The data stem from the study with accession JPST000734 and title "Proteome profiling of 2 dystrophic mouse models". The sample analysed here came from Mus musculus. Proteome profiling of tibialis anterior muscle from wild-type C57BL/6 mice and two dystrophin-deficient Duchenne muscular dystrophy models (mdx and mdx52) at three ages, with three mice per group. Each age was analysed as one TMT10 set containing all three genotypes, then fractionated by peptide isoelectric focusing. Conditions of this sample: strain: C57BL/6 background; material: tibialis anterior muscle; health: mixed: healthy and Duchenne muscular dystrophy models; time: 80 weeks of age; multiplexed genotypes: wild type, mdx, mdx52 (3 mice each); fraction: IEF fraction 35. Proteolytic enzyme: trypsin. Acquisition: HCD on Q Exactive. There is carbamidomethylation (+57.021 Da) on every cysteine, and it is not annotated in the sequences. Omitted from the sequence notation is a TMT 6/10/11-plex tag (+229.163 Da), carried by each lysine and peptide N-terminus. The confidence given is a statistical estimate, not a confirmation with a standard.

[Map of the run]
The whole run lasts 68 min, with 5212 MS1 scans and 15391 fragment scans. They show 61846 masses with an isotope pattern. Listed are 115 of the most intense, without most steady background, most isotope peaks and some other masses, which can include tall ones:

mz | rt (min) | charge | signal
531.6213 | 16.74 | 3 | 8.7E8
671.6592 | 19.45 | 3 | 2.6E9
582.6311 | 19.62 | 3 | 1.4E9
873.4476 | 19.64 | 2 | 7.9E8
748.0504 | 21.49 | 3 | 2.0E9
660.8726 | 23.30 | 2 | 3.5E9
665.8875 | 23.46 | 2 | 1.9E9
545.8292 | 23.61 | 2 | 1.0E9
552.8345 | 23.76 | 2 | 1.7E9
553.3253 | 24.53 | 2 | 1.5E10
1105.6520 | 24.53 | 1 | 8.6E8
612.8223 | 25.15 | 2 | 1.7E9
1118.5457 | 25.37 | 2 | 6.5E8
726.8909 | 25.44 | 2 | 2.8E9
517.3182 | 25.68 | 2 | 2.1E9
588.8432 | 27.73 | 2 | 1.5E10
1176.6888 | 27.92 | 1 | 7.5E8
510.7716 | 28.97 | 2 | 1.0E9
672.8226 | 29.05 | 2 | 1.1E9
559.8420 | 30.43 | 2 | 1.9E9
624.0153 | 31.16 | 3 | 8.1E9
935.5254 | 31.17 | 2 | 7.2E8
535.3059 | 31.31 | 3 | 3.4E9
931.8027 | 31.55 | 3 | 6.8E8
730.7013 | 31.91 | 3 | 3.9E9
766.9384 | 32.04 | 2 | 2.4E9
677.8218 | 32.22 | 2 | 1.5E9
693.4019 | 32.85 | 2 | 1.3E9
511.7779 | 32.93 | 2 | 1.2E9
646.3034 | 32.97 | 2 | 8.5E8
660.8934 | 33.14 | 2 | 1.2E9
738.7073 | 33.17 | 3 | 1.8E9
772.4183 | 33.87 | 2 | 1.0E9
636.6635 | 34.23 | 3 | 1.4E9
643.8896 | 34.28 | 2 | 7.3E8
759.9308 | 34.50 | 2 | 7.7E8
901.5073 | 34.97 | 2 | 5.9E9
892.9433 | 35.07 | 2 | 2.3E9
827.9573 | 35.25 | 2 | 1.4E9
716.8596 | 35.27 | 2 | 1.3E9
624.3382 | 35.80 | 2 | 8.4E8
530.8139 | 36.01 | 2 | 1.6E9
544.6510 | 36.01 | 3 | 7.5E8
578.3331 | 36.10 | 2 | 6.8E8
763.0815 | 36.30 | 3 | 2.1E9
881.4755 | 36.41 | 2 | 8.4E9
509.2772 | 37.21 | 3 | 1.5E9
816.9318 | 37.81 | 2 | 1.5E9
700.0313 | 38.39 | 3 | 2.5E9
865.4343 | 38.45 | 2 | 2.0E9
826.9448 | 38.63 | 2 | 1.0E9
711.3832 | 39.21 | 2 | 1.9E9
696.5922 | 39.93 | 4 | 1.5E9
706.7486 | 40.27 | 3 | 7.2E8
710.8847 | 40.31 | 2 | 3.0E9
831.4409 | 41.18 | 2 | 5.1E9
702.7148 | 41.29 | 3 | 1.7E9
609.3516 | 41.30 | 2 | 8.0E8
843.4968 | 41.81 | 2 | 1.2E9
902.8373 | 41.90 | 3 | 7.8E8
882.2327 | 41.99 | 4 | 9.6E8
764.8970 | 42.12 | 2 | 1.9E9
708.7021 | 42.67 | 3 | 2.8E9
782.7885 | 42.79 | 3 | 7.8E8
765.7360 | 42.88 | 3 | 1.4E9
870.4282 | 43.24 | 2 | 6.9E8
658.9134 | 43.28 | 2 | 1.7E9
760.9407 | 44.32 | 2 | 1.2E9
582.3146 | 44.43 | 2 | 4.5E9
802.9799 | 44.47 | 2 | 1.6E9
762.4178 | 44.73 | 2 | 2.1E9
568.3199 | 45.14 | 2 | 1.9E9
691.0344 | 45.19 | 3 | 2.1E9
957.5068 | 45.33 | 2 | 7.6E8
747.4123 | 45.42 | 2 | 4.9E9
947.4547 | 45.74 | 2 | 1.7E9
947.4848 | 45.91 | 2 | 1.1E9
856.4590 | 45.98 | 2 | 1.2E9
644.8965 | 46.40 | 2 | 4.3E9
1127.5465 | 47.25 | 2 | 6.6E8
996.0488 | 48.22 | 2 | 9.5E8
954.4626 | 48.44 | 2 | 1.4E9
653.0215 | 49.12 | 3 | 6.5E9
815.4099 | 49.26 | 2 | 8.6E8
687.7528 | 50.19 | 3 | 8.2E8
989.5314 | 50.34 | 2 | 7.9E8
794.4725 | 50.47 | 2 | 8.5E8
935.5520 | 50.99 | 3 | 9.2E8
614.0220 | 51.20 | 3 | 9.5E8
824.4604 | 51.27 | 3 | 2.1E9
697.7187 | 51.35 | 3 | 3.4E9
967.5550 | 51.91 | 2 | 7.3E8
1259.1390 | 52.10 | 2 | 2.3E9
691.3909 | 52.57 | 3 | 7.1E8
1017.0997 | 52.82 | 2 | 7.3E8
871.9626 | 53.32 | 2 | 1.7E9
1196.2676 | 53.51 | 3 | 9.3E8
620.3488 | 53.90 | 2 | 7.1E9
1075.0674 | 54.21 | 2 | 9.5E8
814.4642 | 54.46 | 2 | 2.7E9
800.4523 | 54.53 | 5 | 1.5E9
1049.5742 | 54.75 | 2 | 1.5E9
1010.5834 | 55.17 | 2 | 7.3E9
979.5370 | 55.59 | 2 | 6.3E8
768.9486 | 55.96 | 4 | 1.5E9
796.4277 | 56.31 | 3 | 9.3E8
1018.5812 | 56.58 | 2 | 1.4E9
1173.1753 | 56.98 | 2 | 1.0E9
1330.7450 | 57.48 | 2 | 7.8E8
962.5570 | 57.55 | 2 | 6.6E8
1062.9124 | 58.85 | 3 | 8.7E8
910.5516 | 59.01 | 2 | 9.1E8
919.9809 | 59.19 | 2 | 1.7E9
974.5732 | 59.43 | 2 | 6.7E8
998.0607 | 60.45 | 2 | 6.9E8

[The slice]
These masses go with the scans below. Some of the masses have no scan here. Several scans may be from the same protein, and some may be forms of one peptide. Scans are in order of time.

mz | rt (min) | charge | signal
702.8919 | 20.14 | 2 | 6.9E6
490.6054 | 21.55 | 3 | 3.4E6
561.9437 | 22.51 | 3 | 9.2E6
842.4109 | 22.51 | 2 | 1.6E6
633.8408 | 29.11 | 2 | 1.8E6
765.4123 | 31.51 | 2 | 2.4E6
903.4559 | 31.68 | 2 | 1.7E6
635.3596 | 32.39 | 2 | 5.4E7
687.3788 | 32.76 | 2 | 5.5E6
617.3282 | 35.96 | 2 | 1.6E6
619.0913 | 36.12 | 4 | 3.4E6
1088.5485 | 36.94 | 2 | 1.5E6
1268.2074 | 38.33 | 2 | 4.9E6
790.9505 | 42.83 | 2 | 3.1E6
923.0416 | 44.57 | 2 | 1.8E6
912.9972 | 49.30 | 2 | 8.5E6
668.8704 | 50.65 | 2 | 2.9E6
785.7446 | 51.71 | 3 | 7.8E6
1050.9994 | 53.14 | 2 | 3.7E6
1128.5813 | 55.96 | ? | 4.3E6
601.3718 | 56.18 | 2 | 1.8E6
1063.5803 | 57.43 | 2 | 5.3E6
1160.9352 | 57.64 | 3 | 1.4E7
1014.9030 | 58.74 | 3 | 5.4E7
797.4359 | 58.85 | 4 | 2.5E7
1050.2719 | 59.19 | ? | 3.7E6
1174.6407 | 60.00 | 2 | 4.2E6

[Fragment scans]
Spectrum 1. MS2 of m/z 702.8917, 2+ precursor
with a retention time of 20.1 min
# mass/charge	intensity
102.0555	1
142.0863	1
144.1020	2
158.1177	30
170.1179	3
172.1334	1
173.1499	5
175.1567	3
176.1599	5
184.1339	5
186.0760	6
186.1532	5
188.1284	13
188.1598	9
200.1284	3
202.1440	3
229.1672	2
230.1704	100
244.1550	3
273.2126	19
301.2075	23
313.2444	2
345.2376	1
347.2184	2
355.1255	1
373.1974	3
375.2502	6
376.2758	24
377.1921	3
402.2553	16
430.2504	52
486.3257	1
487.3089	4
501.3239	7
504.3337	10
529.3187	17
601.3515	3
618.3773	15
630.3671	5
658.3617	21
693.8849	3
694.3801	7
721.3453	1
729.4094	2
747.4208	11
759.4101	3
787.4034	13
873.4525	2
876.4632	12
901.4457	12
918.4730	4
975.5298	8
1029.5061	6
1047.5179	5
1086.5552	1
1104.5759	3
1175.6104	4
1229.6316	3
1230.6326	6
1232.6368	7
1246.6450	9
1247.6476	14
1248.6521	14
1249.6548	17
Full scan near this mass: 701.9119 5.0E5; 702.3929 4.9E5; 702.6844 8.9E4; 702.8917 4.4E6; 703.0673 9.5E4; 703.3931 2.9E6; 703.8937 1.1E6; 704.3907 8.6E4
ID: AEVEENQK
Match probability: 99%
Fragment annotation: 102.0555 (imm(E)), 230.1704 (cleaved tag), 273.2126 (a1), 301.2075 (b1), 376.2758 (y1), 402.2553 (a2), 430.2504 (b2), 486.3257 (y2-H2O), 487.3089 (y2-NH3), 501.3239 (a3), 504.3337 (y2), 529.3187 (b3), 601.3515 (y3-NH3), 618.3773 (y3), 630.3671 (a4), 658.3617 (b4), 693.8849 (precursor-H2O++), 694.3801 (precursor-NH3++), 729.4094 (y4-H2O), 747.4208 (y4), 759.4101 (a5), 787.4034 (b5), 873.4525 (a6), 876.4632 (y5), 901.4457 (b6), 975.5298 (y6), 1029.5061 (b7), 1086.5552 (y7-H2O), 1104.5759 (y7)

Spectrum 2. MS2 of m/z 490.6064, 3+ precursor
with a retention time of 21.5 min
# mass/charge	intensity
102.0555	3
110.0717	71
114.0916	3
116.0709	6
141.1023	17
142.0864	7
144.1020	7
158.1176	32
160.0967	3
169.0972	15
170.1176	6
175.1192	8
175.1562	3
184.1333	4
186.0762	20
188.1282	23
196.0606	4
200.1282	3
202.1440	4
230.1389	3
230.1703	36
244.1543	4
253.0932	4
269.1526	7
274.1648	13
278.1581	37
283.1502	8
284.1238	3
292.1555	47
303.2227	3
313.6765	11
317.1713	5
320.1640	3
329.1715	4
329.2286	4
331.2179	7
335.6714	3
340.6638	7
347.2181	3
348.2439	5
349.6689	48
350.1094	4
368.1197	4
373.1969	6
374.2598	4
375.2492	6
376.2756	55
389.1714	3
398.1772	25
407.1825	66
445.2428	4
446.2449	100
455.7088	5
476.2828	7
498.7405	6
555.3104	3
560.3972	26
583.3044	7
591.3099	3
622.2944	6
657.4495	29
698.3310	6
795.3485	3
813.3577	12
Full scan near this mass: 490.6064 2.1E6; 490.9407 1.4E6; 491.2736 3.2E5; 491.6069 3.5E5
ID: TDHDDPALK
Match probability: 99%
Fragment annotation: 110.0717 (imm(H)), 141.1023 (int PA-CO), 169.0972 (int PA), 230.1703 (cleaved tag), 253.0932 (int DH), 283.1502 (b3-H2O++), 284.1238 (int DPA), 292.1555 (b3++), 303.2227 (a1), 329.2286 (y4++), 331.2179 (b1), 340.6638 (b4-H2O++), 349.6689 (b4++), 368.1197 (int DHD), 376.2756 (y1), 398.1772 (b5-H2O++), 407.1825 (b5++), 446.2449 (b2), 455.7088 (b6++), 555.3104 (a3), 560.3972 (y3), 583.3044 (b3), 657.4495 (y4), 698.3310 (b4), 795.3485 (b5-H2O), 813.3577 (b5)

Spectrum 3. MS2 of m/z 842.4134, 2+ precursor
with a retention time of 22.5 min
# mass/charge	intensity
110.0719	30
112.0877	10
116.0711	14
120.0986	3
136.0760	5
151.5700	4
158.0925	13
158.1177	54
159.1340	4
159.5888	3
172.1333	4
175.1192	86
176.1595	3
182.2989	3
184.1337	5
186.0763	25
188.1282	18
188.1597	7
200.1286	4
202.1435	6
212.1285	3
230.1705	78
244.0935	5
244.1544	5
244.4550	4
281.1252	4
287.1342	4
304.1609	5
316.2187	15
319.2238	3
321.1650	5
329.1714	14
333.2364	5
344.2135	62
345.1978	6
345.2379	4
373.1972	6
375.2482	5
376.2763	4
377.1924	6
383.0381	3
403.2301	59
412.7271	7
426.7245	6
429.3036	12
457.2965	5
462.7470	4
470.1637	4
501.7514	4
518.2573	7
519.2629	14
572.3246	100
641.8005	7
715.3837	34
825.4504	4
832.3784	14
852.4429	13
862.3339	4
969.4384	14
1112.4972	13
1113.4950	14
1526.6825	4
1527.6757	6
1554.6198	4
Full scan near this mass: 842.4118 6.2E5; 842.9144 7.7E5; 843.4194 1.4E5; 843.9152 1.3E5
ID: NIDE(me)HANEDVER
Match probability: 90%
Fragment annotation: 110.0719 (imm(H)), 112.0877 (imm(R-NH3)), 158.0925 (y1-NH3), 175.1192 (y1), 230.1705 (cleaved tag), 244.0935 (int NE), 281.1252 (int E(me)H), 287.1342 (y2-NH3), 304.1609 (y2), 316.2187 (a1), 344.2135 (b1), 403.2301 (y3), 429.3036 (a2), 457.2965 (b2), 518.2573 (y4), 519.2629 (b7++), 572.3246 (b3), 715.3837 (b4), 832.3784 (y7), 852.4429 (b5), 969.4384 (y8), 1112.4972 (y9), 1113.4950 (y9 isotope)

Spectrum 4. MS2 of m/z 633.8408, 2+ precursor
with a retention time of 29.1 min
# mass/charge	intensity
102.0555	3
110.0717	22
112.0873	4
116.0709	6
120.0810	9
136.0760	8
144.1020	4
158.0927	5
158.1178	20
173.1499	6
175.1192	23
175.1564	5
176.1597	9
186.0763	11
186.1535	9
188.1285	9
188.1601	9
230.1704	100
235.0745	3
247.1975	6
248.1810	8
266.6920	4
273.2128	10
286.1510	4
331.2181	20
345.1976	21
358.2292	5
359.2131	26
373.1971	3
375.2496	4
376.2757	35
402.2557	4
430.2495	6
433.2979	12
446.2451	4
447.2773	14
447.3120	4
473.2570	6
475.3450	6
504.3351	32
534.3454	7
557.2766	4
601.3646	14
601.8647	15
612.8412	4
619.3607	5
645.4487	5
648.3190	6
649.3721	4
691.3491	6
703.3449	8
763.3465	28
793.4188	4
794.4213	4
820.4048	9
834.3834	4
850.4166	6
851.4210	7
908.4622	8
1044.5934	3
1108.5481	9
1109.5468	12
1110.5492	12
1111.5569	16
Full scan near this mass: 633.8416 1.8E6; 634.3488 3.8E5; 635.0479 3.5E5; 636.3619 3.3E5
ID: EAW(diox)DAGK
Match probability: 90%
Fragment annotation: 102.0555 (imm(E)), 230.1704 (cleaved tag), 331.2181 (a1), 359.2131 (b1), 376.2757 (y1), 402.2557 (a2), 430.2495 (b2), 433.2979 (y2), 504.3351 (y3), 619.3607 (y4), 648.3190 (b3), 763.3465 (b4), 820.4048 (y5-NH3), 834.3834 (b5), 908.4622 (y6)

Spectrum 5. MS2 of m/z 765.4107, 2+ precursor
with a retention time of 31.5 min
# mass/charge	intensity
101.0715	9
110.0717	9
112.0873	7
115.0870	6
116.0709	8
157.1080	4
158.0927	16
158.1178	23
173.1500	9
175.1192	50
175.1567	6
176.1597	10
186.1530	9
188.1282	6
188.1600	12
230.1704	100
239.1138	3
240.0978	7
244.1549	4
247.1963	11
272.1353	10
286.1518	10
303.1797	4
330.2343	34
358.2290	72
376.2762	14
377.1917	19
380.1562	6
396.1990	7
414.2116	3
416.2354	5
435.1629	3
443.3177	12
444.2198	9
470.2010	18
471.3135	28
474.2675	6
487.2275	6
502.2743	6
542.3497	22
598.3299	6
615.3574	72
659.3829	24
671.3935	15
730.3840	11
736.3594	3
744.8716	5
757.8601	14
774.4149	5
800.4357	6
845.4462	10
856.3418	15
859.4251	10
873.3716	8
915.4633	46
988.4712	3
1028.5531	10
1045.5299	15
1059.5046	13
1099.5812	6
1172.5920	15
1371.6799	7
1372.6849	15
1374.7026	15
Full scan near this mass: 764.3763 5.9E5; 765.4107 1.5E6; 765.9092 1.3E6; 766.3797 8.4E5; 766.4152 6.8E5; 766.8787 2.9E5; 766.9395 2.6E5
ID: QLAEEDLAQQR
Match probability: 99%
Fragment annotation: 101.0715 (imm(Q)), 112.0873 (imm(R-NH3)), 157.1080 (y1-H2O), 158.0927 (y1-NH3), 175.1192 (y1), 230.1704 (cleaved tag), 286.1518 (y2-NH3), 303.1797 (y2), 330.2343 (a1), 358.2290 (b1), 414.2116 (y3-NH3), 443.3177 (a2), 471.3135 (b2), 502.2743 (y4), 542.3497 (b3), 598.3299 (y5-NH3), 615.3574 (y5), 671.3935 (b4), 730.3840 (y6), 800.4357 (b5), 859.4251 (y7), 915.4633 (b6), 988.4712 (y8), 1028.5531 (b7), 1059.5046 (y9), 1099.5812 (b8), 1172.5920 (y10)

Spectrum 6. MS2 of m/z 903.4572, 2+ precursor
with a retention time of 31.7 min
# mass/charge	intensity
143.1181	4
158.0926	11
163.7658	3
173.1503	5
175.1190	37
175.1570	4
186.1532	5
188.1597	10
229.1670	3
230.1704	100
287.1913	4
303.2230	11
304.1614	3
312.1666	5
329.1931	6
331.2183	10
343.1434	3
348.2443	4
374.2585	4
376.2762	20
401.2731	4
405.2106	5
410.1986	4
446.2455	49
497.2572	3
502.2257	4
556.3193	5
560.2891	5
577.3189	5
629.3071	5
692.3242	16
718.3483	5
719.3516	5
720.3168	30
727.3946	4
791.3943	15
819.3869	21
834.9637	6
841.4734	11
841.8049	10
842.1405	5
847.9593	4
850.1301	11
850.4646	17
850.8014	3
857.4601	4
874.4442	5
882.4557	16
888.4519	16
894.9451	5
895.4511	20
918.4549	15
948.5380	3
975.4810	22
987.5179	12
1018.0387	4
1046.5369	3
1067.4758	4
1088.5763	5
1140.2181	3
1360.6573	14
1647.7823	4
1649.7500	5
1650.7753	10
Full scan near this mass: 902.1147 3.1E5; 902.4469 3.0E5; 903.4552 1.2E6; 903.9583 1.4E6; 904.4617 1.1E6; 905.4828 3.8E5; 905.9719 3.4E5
ID: TDNCVVGIQANTER
Match probability: 99%
Fragment annotation: 158.0926 (y1-NH3), 175.1190 (y1), 230.1704 (cleaved tag), 303.2230 (a1), 304.1614 (y2), 331.2183 (b1), 405.2106 (y3), 446.2455 (b2), 502.2257 (y4-NH3), 560.2891 (b3), 692.3242 (a4), 718.3483 (y6), 720.3168 (b4), 791.3943 (a5), 819.3869 (b5), 888.4519 (y8), 894.9451 (precursor-NH3++), 918.4549 (b6), 975.4810 (b7), 987.5179 (y9), 1360.6573 (y12)

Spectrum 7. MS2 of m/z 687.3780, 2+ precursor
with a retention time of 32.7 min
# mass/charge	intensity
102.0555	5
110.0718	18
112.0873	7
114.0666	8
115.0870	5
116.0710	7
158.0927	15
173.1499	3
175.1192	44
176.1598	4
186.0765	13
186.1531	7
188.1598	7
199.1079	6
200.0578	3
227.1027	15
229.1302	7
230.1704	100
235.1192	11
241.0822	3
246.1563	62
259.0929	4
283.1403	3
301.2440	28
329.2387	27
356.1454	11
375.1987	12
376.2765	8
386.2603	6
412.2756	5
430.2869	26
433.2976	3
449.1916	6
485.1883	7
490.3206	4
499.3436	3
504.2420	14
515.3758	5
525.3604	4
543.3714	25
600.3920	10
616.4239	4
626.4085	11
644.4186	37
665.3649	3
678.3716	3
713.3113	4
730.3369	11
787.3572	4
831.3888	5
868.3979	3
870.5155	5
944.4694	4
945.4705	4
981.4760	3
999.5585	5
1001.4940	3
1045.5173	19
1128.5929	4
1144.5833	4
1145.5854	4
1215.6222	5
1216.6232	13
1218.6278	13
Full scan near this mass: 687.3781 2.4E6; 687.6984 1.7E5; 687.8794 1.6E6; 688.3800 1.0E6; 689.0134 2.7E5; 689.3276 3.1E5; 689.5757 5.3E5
ID: VTLTPEEEAR
Match probability: 99%
Fragment annotation: 102.0555 (imm(E)), 112.0873 (imm(R-NH3)), 158.0927 (y1-NH3), 175.1192 (y1), 199.1079 (int TP), 227.1027 (int PE), 229.1302 (y2-NH3), 230.1704 (cleaved tag), 241.0822 (int EE-H2O), 246.1563 (y2), 259.0929 (int EE), 301.2440 (a1), 329.2387 (b1), 356.1454 (int PEE), 375.1987 (y3), 412.2756 (b2-H2O), 430.2869 (b2), 485.1883 (int PEEE), 504.2420 (y4), 515.3758 (a3), 525.3604 (b3-H2O), 543.3714 (b3), 616.4239 (a4), 626.4085 (b4-H2O), 644.4186 (b4), 678.3716 (precursor-H2O++), 713.3113 (y6-NH3), 730.3369 (y6), 831.3888 (y7), 870.5155 (b6), 944.4694 (y8), 945.4705 (y8 isotope), 999.5585 (b7), 1045.5173 (y9), 1128.5929 (b8)

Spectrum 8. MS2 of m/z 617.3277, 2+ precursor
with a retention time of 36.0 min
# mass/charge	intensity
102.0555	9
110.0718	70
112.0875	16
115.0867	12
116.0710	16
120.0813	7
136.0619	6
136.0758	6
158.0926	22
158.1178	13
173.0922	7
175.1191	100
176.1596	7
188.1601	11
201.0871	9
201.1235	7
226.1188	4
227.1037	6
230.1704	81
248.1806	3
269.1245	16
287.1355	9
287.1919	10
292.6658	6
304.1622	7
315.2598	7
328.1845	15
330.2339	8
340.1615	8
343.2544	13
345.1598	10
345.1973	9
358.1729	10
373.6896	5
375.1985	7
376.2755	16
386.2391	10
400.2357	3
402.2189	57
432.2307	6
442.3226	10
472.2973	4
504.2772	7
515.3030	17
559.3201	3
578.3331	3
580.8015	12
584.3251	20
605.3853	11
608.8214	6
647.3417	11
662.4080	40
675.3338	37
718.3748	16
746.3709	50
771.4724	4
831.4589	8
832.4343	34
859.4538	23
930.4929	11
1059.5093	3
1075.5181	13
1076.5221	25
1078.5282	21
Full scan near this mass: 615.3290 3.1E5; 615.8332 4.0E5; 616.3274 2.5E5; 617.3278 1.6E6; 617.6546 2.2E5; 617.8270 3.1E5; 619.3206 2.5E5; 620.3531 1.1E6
ID: GDLCALAER
Match probability: 99%
Fragment annotation: 102.0555 (imm(E)), 112.0875 (imm(R-NH3)), 158.0926 (y1-NH3), 175.1191 (y1), 230.1704 (cleaved tag), 287.1355 (y2-NH3), 287.1919 (b1), 304.1622 (y2), 345.1598 (int LCA), 358.1729 (y3-NH3), 375.1985 (y3), 402.2189 (b2), 515.3030 (b3), 559.3201 (y5), 647.3417 (a4), 675.3338 (b4), 718.3748 (a5), 746.3709 (b5), 831.4589 (a6), 832.4343 (y7), 859.4538 (b6), 930.4929 (b7)

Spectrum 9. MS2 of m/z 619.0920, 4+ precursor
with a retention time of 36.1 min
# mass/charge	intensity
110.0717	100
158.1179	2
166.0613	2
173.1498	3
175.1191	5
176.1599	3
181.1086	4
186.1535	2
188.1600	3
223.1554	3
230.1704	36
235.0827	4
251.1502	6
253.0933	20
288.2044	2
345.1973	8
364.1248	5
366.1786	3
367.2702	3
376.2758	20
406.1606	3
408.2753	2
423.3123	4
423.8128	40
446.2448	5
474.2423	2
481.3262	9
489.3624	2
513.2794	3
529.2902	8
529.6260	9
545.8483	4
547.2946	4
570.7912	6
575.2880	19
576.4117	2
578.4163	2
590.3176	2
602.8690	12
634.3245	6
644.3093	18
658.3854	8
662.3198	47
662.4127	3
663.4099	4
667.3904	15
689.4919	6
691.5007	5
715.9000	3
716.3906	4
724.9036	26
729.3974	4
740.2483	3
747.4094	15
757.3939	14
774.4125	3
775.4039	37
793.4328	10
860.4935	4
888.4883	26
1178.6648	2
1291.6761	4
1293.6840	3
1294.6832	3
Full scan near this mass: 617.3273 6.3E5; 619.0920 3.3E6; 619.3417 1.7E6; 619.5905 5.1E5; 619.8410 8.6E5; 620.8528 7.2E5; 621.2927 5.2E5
ID: DTESLLHDENEDLKK
Match probability: 99%
Fragment annotation: 110.0717 (imm(H)), 223.1554 (int LH-CO), 230.1704 (cleaved tag), 251.1502 (int LH), 253.0933 (int HD), 345.1973 (b1), 366.1786 (int LHD), 367.2702 (y2++), 376.2758 (y1), 423.8128 (y3++), 446.2448 (b2), 481.3262 (y4++), 513.2794 (b7++), 529.2902 (y9+++), 529.6260 (y9+++ isotope), 545.8483 (y5++), 547.2946 (a3), 570.7912 (b8++), 575.2880 (b3), 602.8690 (y6++), 634.3245 (a4), 644.3093 (b4-H2O), 658.3854 (y7-H2O++), 662.3198 (b4), 667.3904 (y7++), 715.9000 (y8-H2O++), 716.3906 (y8-NH3++), 724.9036 (y8++), 747.4094 (a5), 757.3939 (b5-H2O), 775.4039 (b5), 793.4328 (y9++), 860.4935 (a6), 888.4883 (b6)

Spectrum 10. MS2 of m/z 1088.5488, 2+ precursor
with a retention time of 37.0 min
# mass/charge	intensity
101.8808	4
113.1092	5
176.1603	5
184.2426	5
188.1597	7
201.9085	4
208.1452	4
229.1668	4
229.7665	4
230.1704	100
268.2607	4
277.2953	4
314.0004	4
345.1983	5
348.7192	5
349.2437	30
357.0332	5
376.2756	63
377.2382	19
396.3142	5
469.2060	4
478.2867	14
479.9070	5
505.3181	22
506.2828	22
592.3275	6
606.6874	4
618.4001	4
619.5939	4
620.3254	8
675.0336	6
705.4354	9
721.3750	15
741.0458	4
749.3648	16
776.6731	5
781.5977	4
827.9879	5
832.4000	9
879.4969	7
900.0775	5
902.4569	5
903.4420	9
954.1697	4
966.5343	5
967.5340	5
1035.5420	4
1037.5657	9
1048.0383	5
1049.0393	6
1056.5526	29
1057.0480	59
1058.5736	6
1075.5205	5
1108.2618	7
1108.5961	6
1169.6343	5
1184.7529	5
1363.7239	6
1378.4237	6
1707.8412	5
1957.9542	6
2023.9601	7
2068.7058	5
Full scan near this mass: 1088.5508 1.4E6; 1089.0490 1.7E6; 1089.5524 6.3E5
ID: FENEM(ox)ATAASSSSLEK
Match probability: 99%
Fragment annotation: 230.1704 (cleaved tag), 349.2437 (a1), 376.2756 (y1), 377.2382 (b1), 478.2867 (a2), 505.3181 (y2), 506.2828 (b2), 592.3275 (a3), 618.4001 (y3), 620.3254 (b3), 705.4354 (y4), 721.3750 (a4), 749.3648 (b4), 832.4000 (b5-CH4SO), 879.4969 (y6), 903.4420 (b6-CH4SO), 966.5343 (y7), 967.5340 (y7 isotope), 1037.5657 (y8), 1056.5526 (precursor-CH4SO++), 1057.0480 (precursor-CH4SO++ isotope), 1075.5205 (b8-CH4SO), 1108.5961 (y9), 1363.7239 (y12-CH4SO)

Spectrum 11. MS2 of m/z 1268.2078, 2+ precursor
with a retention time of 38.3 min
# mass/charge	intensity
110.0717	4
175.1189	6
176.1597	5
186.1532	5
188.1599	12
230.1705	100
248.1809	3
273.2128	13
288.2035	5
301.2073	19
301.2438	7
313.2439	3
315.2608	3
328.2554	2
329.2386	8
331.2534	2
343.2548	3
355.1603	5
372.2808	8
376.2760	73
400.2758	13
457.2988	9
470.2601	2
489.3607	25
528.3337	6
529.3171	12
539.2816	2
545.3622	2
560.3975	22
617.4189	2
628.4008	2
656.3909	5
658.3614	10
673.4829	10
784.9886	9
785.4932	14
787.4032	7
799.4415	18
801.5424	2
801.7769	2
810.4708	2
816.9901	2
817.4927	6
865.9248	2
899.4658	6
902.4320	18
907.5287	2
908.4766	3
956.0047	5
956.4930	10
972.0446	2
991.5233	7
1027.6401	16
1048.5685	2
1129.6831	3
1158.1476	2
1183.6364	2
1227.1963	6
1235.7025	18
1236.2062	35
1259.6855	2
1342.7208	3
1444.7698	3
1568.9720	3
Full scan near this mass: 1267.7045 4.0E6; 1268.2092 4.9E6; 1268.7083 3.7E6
ID: AVEEEDKM(ox)TPEQLAIK via the M+1 peak
Match probability: 99%
Fragment annotation: 230.1705 (cleaved tag), 273.2128 (a1), 301.2073 (b1), 355.1603 (int PEQ), 372.2808 (a2), 376.2760 (y1), 400.2758 (b2), 489.3607 (y2), 529.3171 (b3), 539.2816 (int PEQLA), 560.3975 (y3), 658.3614 (b4), 673.4829 (y4), 784.9886 (y10-CH4SO++), 785.4932 (y10-CH4SO++ isotope), 787.4032 (b5), 801.5424 (y5), 816.9901 (y10++), 817.4927 (y10++ isotope), 902.4320 (b6), 1027.6401 (y7), 1235.7025 (precursor-CH4SO++), 1236.2062 (precursor-CH4SO++ isotope), 1259.6855 (b7), 1342.7208 (b8-CH4SO), 1568.9720 (y10-CH4SO)

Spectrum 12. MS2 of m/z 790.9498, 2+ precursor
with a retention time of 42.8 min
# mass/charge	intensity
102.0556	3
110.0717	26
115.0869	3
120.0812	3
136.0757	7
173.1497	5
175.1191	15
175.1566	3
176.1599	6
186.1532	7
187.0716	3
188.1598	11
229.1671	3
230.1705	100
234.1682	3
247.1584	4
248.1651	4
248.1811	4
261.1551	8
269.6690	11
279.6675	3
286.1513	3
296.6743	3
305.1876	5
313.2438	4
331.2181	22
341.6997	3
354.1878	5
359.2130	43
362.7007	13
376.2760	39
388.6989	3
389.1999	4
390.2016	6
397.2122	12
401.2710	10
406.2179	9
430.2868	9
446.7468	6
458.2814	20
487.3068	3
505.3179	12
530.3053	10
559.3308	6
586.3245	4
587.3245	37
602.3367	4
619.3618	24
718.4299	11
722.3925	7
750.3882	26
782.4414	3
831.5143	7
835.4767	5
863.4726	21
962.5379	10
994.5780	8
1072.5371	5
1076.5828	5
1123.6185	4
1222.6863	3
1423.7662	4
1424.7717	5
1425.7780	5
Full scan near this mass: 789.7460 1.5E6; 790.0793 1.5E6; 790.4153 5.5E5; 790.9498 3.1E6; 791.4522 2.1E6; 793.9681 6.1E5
ID: Q(deam)VEYLVNEK
Match probability: 99%
Fragment annotation: 102.0556 (imm(E)), 136.0757 (imm(Y)), 230.1705 (cleaved tag), 331.2181 (a1), 359.2130 (b1), 376.2760 (y1), 430.2868 (a2), 458.2814 (b2), 487.3068 (y2-H2O), 505.3179 (y2), 559.3308 (a3), 587.3245 (b3), 602.3367 (y3-NH3), 619.3618 (y3), 718.4299 (y4), 722.3925 (a4), 750.3882 (b4), 782.4414 (precursor-NH3++), 831.5143 (y5), 835.4767 (a5), 863.4726 (b5), 962.5379 (b6), 994.5780 (y6), 1076.5828 (b7), 1123.6185 (y7), 1222.6863 (y8)

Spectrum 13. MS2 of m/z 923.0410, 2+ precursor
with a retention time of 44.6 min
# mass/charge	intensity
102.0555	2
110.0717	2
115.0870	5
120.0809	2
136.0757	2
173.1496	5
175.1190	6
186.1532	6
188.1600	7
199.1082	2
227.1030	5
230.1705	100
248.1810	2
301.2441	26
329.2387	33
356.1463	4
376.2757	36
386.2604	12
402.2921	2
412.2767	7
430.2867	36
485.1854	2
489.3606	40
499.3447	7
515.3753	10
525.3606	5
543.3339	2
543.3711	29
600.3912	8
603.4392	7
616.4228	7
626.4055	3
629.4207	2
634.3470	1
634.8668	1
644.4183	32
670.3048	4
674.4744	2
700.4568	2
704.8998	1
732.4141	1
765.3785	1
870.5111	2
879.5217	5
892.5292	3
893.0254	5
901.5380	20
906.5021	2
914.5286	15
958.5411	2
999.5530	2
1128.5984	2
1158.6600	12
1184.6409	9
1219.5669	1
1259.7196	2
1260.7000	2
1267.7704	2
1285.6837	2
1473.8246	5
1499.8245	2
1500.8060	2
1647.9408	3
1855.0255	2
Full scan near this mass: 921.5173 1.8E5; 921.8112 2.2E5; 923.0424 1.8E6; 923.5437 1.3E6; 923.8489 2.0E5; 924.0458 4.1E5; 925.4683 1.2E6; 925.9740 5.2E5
ID: VTLTPEEEARLK via the M+1 peak
Match probability: 90%
Fragment annotation: 102.0555 (imm(E)), 199.1082 (int TP), 227.1030 (int PE), 230.1705 (cleaved tag), 301.2441 (a1), 329.2387 (b1), 356.1463 (int PEE), 376.2757 (y1), 402.2921 (a2), 412.2767 (b2-H2O), 430.2867 (b2), 485.1854 (int PEEE), 489.3606 (y2), 515.3753 (a3), 525.3606 (b3-H2O), 543.3711 (b3), 616.4228 (a4), 626.4055 (b4-H2O), 644.4183 (b4), 870.5111 (b6), 999.5530 (b7), 1128.5984 (b8)

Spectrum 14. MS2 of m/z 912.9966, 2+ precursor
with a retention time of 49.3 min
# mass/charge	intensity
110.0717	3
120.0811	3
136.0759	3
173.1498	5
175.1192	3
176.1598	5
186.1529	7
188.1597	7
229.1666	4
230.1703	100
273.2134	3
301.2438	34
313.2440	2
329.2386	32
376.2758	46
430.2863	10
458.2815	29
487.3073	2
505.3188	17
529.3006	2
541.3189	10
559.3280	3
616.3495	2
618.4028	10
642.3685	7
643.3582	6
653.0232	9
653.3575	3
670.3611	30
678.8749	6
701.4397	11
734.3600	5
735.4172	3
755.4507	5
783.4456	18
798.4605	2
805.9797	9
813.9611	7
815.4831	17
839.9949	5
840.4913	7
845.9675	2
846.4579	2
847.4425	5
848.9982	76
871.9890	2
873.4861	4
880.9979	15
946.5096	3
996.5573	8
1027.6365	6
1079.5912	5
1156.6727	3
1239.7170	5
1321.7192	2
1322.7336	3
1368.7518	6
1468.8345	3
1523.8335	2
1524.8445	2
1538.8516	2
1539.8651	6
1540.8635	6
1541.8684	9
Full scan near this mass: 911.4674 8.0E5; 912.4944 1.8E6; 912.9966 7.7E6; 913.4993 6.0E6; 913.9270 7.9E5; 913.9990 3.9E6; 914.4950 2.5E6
ID: VEM(ox)EIVNM(ox)LEK
Match probability: 99%
Fragment annotation: 230.1703 (cleaved tag), 301.2438 (a1), 329.2386 (b1), 376.2758 (y1), 430.2863 (a2), 458.2815 (b2), 487.3073 (y2-H2O), 505.3188 (y2), 541.3189 (b3-CH4SO), 618.4028 (y3), 670.3611 (b4-CH4SO), 701.4397 (y4-CH4SO), 734.3600 (b4), 783.4456 (b5-CH4SO), 815.4831 (y5-CH4SO), 847.4425 (b5), 880.9979 (precursor-CH4SO++), 946.5096 (b6), 996.5573 (b7-CH4SO), 1027.6365 (y7-CH4SO), 1156.6727 (y8-CH4SO)

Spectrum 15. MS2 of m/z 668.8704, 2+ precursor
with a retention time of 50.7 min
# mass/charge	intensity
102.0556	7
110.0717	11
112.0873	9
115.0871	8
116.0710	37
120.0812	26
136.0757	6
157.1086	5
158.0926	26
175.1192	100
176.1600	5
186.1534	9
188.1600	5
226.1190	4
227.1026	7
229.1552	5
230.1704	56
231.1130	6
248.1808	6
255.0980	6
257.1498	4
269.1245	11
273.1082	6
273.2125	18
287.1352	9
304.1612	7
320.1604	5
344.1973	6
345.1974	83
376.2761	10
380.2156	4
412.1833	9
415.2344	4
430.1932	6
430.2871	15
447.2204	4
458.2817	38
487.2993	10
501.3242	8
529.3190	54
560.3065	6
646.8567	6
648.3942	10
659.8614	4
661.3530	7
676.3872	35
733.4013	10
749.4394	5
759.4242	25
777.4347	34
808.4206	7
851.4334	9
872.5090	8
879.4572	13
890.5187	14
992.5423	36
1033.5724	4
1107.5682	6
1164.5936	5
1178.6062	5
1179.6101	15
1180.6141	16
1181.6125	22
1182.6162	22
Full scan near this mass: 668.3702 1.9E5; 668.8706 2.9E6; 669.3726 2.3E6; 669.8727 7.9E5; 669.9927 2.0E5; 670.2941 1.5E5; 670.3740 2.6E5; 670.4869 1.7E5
ID: DLAFTLE(me)ER
Match probability: 90%
Fragment annotation: 102.0556 (imm(E)), 112.0873 (imm(R-NH3)), 120.0812 (imm(F)), 157.1086 (y1-H2O), 158.0926 (y1-NH3), 175.1192 (y1), 229.1552 (int LE(me)-CO), 230.1704 (cleaved tag), 255.0980 (int E(me)E-H2O), 257.1498 (int LE(me)), 273.1082 (int E(me)E), 287.1352 (y2-NH3), 304.1612 (y2), 320.1604 (int AFT), 345.1974 (b1), 430.1932 (y3-NH3), 430.2871 (a2), 447.2204 (y3), 458.2817 (b2), 501.3242 (a3), 529.3190 (b3), 560.3065 (y4), 648.3942 (a4), 659.8614 (precursor-H2O++), 661.3530 (y5), 676.3872 (b4), 749.4394 (a5), 759.4242 (b5-H2O), 777.4347 (b5), 808.4206 (y6), 872.5090 (b6-H2O), 879.4572 (y7), 890.5187 (b6), 992.5423 (y8), 1033.5724 (b7)

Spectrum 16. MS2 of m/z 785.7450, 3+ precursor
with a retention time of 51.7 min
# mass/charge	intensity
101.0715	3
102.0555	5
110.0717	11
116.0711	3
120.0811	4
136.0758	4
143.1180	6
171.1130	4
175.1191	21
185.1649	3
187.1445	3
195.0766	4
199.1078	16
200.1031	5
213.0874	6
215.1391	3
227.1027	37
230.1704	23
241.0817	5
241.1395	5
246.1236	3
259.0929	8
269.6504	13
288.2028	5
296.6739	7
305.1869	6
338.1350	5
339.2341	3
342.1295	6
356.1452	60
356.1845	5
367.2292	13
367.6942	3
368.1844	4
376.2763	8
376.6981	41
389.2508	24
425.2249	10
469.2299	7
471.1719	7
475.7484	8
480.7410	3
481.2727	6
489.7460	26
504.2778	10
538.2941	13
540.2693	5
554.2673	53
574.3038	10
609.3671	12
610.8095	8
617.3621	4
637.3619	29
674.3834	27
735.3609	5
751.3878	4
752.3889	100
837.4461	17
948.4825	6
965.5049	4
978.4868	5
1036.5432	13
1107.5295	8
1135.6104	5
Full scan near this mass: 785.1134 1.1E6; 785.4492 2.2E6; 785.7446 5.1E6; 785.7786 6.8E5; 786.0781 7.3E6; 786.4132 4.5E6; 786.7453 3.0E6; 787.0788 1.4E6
ID: HNGVDPEEIVAQYGIDTIR
Match probability: 99%
Fragment annotation: 101.0715 (imm(Q)), 102.0555 (imm(E)), 110.0717 (imm(H)), 136.0758 (imm(Y)), 143.1180 (int VA-CO), 171.1130 (int VA), 175.1191 (y1), 187.1445 (int TI-CO), 199.1078 (int PE-CO), 200.1031 (int AQ), 213.0874 (int DP), 215.1391 (int TI), 227.1027 (int PE), 230.1704 (cleaved tag), 241.0817 (int EE-H2O), 241.1395 (b2++), 259.0929 (int EE), 269.6504 (b3++), 288.2028 (y2), 338.1350 (int PEE-H2O), 339.2341 (a1), 342.1295 (int DPE), 356.1452 (int PEE), 367.2292 (b1), 367.6942 (b5-H2O++), 368.1844 (b5-NH3++), 376.6981 (b5++), 389.2508 (y3), 425.2249 (b6++), 469.2299 (int PEEI), 471.1719 (int DPEE), 480.7410 (b7-H2O++), 481.2727 (b2), 489.7460 (b7++), 504.2778 (y4), 538.2941 (b3), 554.2673 (b8++), 609.3671 (a4), 610.8095 (b9++), 617.3621 (y5), 637.3619 (b4), 674.3834 (y6), 735.3609 (b5-NH3), 752.3889 (b5), 837.4461 (y7), 948.4825 (y8-NH3), 965.5049 (y8), 978.4868 (b7), 1036.5432 (y9), 1107.5295 (b8), 1135.6104 (y10)

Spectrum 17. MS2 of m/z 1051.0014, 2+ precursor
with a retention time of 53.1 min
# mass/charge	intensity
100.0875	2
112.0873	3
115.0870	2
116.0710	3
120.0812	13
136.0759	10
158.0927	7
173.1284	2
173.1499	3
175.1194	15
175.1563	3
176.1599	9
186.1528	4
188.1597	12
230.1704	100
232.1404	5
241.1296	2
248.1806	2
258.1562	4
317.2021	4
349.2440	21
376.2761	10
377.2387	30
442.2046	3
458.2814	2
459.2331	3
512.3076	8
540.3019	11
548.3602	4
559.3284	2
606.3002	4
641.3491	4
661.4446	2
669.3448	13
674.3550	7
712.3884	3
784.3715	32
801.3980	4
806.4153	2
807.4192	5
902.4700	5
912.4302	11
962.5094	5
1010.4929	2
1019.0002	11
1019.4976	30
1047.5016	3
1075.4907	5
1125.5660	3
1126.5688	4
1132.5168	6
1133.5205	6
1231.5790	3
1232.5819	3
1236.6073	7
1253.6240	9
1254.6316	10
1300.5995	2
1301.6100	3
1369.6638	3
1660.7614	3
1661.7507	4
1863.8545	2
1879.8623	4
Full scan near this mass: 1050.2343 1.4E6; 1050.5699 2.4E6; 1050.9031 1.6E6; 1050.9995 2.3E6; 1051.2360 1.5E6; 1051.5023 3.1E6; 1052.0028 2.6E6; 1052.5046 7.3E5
ID: FYEDQYGVSLFNSM(ox)R
Match probability: 99%
Fragment annotation: 112.0873 (imm(R-NH3)), 120.0812 (imm(F)), 136.0759 (imm(Y)), 158.0927 (y1-NH3), 175.1194 (y1), 230.1704 (cleaved tag), 258.1562 (y2-CH4SO), 349.2440 (a1), 377.2387 (b1), 459.2331 (y4-CH4SO), 512.3076 (a2), 540.3019 (b2), 606.3002 (y5-CH4SO), 641.3491 (a3), 669.3448 (b3), 784.3715 (b4), 806.4153 (y7-CH4SO), 912.4302 (b5), 962.5094 (y9-CH4SO), 1019.0002 (precursor-CH4SO++), 1047.5016 (a6), 1075.4907 (b6), 1125.5660 (y10-CH4SO), 1132.5168 (b7), 1133.5205 (b7 isotope), 1231.5790 (b8), 1232.5819 (b8 isotope), 1253.6240 (y11-CH4SO), 1254.6316 (y11-CH4SO isotope), 1300.5995 (b9-H2O), 1660.7614 (y14-CH4SO), 1661.7507 (y14-CH4SO isotope)

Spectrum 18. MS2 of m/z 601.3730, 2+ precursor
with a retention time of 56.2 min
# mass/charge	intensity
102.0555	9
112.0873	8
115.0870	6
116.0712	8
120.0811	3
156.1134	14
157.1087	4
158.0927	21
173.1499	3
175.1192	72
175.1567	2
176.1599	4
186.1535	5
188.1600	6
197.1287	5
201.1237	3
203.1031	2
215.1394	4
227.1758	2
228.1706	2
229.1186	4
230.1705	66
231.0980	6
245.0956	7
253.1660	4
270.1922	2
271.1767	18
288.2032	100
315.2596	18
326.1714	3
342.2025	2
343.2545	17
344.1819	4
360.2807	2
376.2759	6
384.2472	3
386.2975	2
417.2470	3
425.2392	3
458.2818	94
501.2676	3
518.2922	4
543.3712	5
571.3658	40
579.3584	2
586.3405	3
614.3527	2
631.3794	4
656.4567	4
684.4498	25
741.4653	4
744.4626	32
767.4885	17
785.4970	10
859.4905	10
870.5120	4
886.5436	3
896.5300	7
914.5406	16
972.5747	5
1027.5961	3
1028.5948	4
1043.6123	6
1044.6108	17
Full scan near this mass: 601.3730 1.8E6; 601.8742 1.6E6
ID: IDILTELR
Match probability: 99%
Fragment annotation: 102.0555 (imm(E)), 112.0873 (imm(R-NH3)), 157.1087 (y1-H2O), 158.0927 (y1-NH3), 175.1192 (y1), 197.1287 (int LT-H2O), 201.1237 (int DI-CO), 203.1031 (int TE-CO), 215.1394 (int LT), 227.1758 (int IL), 229.1186 (int DI), 230.1705 (cleaved tag), 231.0980 (int TE), 270.1922 (y2-H2O), 271.1767 (y2-NH3), 288.2032 (y2), 315.2596 (a1), 326.1714 (int LTE-H2O), 342.2025 (int DIL), 343.2545 (b1), 344.1819 (int LTE), 417.2470 (y3), 458.2818 (b2), 501.2676 (y4-NH3), 518.2922 (y4), 543.3712 (a3), 571.3658 (b3), 614.3527 (y5-NH3), 631.3794 (y5), 656.4567 (a4), 684.4498 (b4), 744.4626 (y6), 767.4885 (b5-H2O), 785.4970 (b5), 859.4905 (y7), 886.5436 (a6), 896.5300 (b6-H2O), 914.5406 (b6)

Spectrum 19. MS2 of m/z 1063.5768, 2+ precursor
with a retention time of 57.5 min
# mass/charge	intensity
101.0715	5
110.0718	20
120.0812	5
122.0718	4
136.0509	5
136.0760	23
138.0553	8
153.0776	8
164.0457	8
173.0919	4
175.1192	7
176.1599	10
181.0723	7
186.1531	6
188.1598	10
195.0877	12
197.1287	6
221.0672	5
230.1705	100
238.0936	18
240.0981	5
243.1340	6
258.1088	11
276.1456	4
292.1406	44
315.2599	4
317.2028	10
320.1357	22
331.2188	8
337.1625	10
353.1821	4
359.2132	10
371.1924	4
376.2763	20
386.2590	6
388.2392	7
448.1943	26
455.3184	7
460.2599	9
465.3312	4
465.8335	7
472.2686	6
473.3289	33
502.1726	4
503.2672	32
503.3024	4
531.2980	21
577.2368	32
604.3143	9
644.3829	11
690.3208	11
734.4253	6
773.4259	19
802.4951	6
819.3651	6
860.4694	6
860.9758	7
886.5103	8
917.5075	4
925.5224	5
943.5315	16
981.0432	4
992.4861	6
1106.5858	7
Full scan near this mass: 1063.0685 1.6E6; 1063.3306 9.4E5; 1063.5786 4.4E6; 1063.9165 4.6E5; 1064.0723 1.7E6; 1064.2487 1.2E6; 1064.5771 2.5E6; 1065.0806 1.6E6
ID: SADTLW(diox)GIQKELQF
Match probability: 35%
Other contenders: TERPAGQHTPYTLGRGR, 5%
Another sequence also explains some of the peaks.
Fragment annotation under the best match: 101.0715 (imm(Q)), 120.0812 (imm(F)), 230.1705 (cleaved tag), 317.2028 (b1), 388.2392 (b2), 503.2672 (b3), 604.3143 (b4), 860.4694 (b11++), 860.9758 (b11++ isotope), 981.0432 (b13++), 992.4861 (b7)

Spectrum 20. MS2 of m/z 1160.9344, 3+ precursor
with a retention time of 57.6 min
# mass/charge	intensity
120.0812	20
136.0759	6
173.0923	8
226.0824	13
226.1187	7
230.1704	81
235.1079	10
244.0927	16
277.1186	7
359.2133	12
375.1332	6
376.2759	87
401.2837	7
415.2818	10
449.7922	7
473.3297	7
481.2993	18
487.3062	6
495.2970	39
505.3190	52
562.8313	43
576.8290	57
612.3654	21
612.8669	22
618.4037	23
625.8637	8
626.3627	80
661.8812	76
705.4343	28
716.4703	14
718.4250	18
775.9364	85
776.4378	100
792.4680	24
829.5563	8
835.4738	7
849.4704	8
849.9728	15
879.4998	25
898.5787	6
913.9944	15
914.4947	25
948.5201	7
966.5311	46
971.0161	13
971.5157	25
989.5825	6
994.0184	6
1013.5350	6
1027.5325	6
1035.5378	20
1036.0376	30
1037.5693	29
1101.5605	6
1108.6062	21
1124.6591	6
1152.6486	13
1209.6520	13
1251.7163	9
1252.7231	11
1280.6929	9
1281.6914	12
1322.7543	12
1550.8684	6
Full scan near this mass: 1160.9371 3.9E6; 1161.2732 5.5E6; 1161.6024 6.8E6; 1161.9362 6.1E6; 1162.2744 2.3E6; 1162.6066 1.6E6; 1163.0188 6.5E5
Against scan 10, the neutral mass is about 1304.70 Da heavier. Recurring here: that scan's y1, y2, y3, y4, y6, y7, y8 and y9.
ID: EKLCYVALDFENEMATAASSSSLEK
Match probability: 99%
Fragment annotation: 120.0812 (imm(F)), 136.0759 (imm(Y)), 173.0923 (int AT), 226.0824 (int EN-H2O), 230.1704 (cleaved tag), 244.0927 (int EN), 277.1186 (int FE), 359.2133 (b1), 375.1332 (int NEM), 376.2759 (y1), 415.2818 (b3++), 487.3062 (y2-H2O), 495.2970 (b4++), 505.3190 (y2), 576.8290 (b5++), 618.4037 (y3), 626.3627 (b6++), 661.8812 (b7++), 705.4343 (y4), 716.4703 (b2), 718.4250 (b8++), 775.9364 (b9++), 776.4378 (b9++ isotope), 792.4680 (y5), 829.5563 (b3), 849.4704 (b10++), 849.9728 (b10++ isotope), 879.4998 (y6), 913.9944 (b11++), 914.4947 (b11++ isotope), 948.5201 (y7-H2O), 966.5311 (y7), 971.0161 (b12++), 971.5157 (b12++ isotope), 989.5825 (b4), 1035.5378 (b13++), 1036.0376 (b13++ isotope), 1037.5693 (y8), 1108.6062 (y9), 1124.6591 (a5), 1152.6486 (b5), 1209.6520 (y10), 1251.7163 (b6), 1252.7231 (b6 isotope), 1280.6929 (y11), 1281.6914 (y11 isotope), 1322.7543 (b7), 1550.8684 (b9)

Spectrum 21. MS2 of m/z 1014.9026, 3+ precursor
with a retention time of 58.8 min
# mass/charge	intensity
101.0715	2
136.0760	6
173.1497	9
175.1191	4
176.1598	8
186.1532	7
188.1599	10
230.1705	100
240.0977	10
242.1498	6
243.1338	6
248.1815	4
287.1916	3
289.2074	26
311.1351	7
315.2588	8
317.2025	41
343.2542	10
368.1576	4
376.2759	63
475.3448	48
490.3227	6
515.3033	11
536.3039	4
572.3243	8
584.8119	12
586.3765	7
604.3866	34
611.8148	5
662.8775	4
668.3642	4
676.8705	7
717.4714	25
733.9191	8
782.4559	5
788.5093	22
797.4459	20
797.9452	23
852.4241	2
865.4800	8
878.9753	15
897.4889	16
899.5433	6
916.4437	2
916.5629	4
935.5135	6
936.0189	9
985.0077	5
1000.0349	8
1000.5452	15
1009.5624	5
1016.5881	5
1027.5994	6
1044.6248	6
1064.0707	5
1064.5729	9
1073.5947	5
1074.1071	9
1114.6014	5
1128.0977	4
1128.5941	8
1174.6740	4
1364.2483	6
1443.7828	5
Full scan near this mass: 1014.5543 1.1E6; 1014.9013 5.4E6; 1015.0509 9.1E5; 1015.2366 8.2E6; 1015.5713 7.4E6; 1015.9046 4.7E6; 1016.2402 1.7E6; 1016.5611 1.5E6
ID: SPTGPLDRDALLQYLEQQALEVK
Match probability: 99%
Fragment annotation: 101.0715 (imm(Q)), 136.0760 (imm(Y)), 230.1705 (cleaved tag), 242.1498 (int LQ), 243.1338 (int LE), 289.2074 (a1), 317.2025 (b1), 376.2759 (y1), 475.3448 (y2), 515.3033 (b3), 572.3243 (b4), 584.8119 (b9++), 586.3765 (y3-H2O), 604.3866 (y3), 611.8148 (b10-NH3++), 668.3642 (b11-NH3++), 676.8705 (b11++), 717.4714 (y4), 782.4559 (b6), 788.5093 (y5), 797.4459 (b13++), 797.9452 (b13++ isotope), 878.9753 (b14++), 897.4889 (b7), 899.5433 (y6-NH3), 916.5629 (y6), 935.5135 (b15++), 936.0189 (b15++ isotope), 1000.0349 (b16++), 1000.5452 (b16++ isotope), 1027.5994 (y7-NH3), 1044.6248 (y7), 1064.0707 (b17++), 1064.5729 (b17++ isotope), 1128.0977 (b18++), 1128.5941 (b18++ isotope)

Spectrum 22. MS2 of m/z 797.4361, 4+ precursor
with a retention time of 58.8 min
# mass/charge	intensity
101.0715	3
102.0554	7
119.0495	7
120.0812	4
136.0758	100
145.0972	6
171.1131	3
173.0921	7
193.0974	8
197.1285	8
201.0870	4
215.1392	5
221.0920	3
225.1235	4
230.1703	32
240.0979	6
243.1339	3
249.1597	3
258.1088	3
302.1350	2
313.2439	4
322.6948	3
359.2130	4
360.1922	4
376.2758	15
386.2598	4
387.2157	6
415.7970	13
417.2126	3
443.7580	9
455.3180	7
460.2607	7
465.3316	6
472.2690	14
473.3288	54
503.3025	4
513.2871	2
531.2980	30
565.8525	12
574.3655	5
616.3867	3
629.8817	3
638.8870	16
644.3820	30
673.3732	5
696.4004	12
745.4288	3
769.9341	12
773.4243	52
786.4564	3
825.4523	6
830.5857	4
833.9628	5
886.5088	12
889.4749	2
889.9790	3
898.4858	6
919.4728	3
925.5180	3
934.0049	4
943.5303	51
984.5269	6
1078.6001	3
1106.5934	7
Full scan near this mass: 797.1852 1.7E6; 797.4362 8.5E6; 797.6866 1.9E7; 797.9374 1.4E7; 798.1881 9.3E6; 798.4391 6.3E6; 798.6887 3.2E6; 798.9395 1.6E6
ID: ETAIELGYLTAEQFDEW(diox)VKPK
Match probability: 90%
Fragment annotation: 101.0715 (imm(Q)), 102.0554 (imm(E)), 120.0812 (imm(F)), 136.0758 (imm(Y)), 145.0972 (int TA-CO), 171.1131 (int LG), 173.0921 (int TA), 193.0974 (int GY-CO), 197.1285 (int LT-H2O), 201.0870 (int AE), 215.1392 (int LT), 221.0920 (int GY), 225.1235 (int IE-H2O), 230.1703 (cleaved tag), 240.0979 (int EQ-H2O), 243.1339 (int IE), 258.1088 (int EQ), 302.1350 (int TAE), 359.2130 (b1), 376.2758 (y1), 415.7970 (y3++), 455.3180 (y2-H2O), 460.2607 (b2), 465.3316 (y4++), 473.3288 (y2), 503.3025 (a3), 513.2871 (b3-H2O), 531.2980 (b3), 565.8525 (y5-NH3++), 574.3655 (y5++), 616.3867 (a4), 629.8817 (y6-H2O++), 638.8870 (y6++), 644.3820 (b4), 696.4004 (y7++), 745.4288 (a5), 769.9341 (y8++), 773.4243 (b5), 825.4523 (y9-NH3++), 830.5857 (y3), 833.9628 (y9++), 886.5088 (b6), 889.4749 (y10-H2O++), 889.9790 (y10-NH3++), 898.4858 (y10++), 925.5180 (b7-H2O), 934.0049 (y11++), 943.5303 (b7), 984.5269 (y12++), 1078.6001 (a8), 1106.5934 (b8)

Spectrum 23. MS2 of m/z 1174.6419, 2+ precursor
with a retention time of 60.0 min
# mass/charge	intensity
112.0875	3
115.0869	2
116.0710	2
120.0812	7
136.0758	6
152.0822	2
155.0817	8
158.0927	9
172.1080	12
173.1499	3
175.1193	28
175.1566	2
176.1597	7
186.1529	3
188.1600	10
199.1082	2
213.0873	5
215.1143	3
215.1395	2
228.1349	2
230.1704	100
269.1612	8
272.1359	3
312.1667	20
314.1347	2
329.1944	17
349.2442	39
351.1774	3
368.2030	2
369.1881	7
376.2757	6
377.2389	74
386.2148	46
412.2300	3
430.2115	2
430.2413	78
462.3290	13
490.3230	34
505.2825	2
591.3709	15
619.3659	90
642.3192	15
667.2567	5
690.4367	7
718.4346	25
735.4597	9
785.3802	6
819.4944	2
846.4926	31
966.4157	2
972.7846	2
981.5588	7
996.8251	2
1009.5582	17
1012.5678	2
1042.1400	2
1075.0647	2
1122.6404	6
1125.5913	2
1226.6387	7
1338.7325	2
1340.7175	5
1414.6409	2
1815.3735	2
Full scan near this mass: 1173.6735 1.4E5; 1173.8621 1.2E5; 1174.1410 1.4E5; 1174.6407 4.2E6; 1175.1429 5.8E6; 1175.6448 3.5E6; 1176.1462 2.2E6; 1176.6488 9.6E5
ID: FLEVQYLTGGLIE(me)PDTPGR
Match probability: 90%
Fragment annotation: 112.0875 (imm(R-NH3)), 120.0812 (imm(F)), 136.0758 (imm(Y)), 155.0817 (int PG), 158.0927 (y1-NH3), 175.1193 (y1), 199.1082 (int TP), 213.0873 (int PD), 215.1143 (y2-NH3), 215.1395 (int LT), 228.1349 (int VQ), 230.1704 (cleaved tag), 312.1667 (y3-NH3), 314.1347 (int PDT), 329.1944 (y3), 349.2442 (a1), 377.2389 (b1), 412.2300 (y4-H2O), 430.2413 (y4), 462.3290 (a2), 490.3230 (b2), 591.3709 (a3), 619.3659 (b3), 642.3192 (y6), 690.4367 (a4), 718.4346 (b4), 785.3802 (y7), 846.4926 (b5), 981.5588 (a6), 1009.5582 (b6), 1122.6404 (b7), 1125.5913 (y11), 1226.6387 (y12)

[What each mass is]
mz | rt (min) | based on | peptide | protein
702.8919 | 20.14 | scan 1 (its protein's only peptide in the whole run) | AEVEENQK | Uggt1 (rests on one peptide)
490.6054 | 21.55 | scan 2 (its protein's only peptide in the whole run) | TDHDDPALK | Cilp2 (rests on one peptide)
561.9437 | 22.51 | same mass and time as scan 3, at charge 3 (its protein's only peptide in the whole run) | NIDE(me)HANEDVER | Rab10 (rests on one peptide)
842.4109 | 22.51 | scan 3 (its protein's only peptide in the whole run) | NIDE(me)HANEDVER | Rab10 (rests on one peptide)
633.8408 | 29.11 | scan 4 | EAW(diox)DAGK | Acat1
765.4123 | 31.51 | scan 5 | QLAEEDLAQQR | Plec
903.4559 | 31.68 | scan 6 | TDNCVVGIQANTER | Fh
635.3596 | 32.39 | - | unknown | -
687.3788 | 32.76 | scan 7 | VTLTPEEEAR | Ldha
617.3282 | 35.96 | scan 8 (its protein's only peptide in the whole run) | GDLCALAER | Bloc1s3 (rests on one peptide)
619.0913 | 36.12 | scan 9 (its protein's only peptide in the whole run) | DTESLLHDENEDLKK | Mtrf1l (rests on one peptide)
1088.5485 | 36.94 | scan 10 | FENEM(ox)ATAASSSSLEK | Acta1 (or a close relative)
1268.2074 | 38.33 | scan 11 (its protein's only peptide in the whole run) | AVEEEDKM(ox)TPEQLAIK via the M+1 peak | Psmd14 (rests on one peptide)
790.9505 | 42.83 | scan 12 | Q(deam)VEYLVNEK | Got1
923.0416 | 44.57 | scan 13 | VTLTPEEEARLK via the M+1 peak | Ldha
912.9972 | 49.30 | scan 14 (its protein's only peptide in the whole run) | VEM(ox)EIVNM(ox)LEK | Tmod1 (rests on one peptide)
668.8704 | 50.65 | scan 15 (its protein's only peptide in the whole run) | DLAFTLE(me)ER | Me1 (rests on one peptide)
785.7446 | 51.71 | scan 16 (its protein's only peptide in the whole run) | HNGVDPEEIVAQYGIDTIR | Lars2 (rests on one peptide)
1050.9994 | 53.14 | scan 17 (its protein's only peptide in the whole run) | FYEDQYGVSLFNSM(ox)R | Niban2 (rests on one peptide)
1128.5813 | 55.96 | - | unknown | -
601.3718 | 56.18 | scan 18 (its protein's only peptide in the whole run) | IDILTELR | Kif2a (rests on one peptide)
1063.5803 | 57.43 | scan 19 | SADTLW(diox)GIQKELQF (only a guess) | Ldha, if the peptide is right
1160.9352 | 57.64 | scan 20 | EKLCYVALDFENEMATAASSSSLEK | Acta1 (or a close relative)
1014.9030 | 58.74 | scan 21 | SPTGPLDRDALLQYLEQQALEVK | Tmod4
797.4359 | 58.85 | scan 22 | ETAIELGYLTAEQFDEW(diox)VKPK | Fh
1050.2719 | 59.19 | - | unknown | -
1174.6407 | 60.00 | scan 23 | FLEVQYLTGGLIE(me)PDTPGR | Plec

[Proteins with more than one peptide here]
- Scans 5 and 23: 2 peptides of Plectin (Plec, Q9QXS1). These scans cover residues 2440-2450 and 4531-4549 of its 4691 residues.
- Scans 6 and 22: 2 peptides of Fumarate hydratase, mitochondrial (Fh, P97807). These scans cover residues 428-441 and 481-501 of its 507 residues.
- Scans 7 and 13: 2 peptides of L-lactate dehydrogenase A chain (Ldha, P06151). These scans cover residues 306-317 of its 332 residues. Scan 19 may belong here too.
- Scans 10 and 20: 2 peptides of Actin, alpha skeletal muscle (Acta1, P68134). These scans cover residues 216-240 of its 377 residues. Each could also come from a close relative.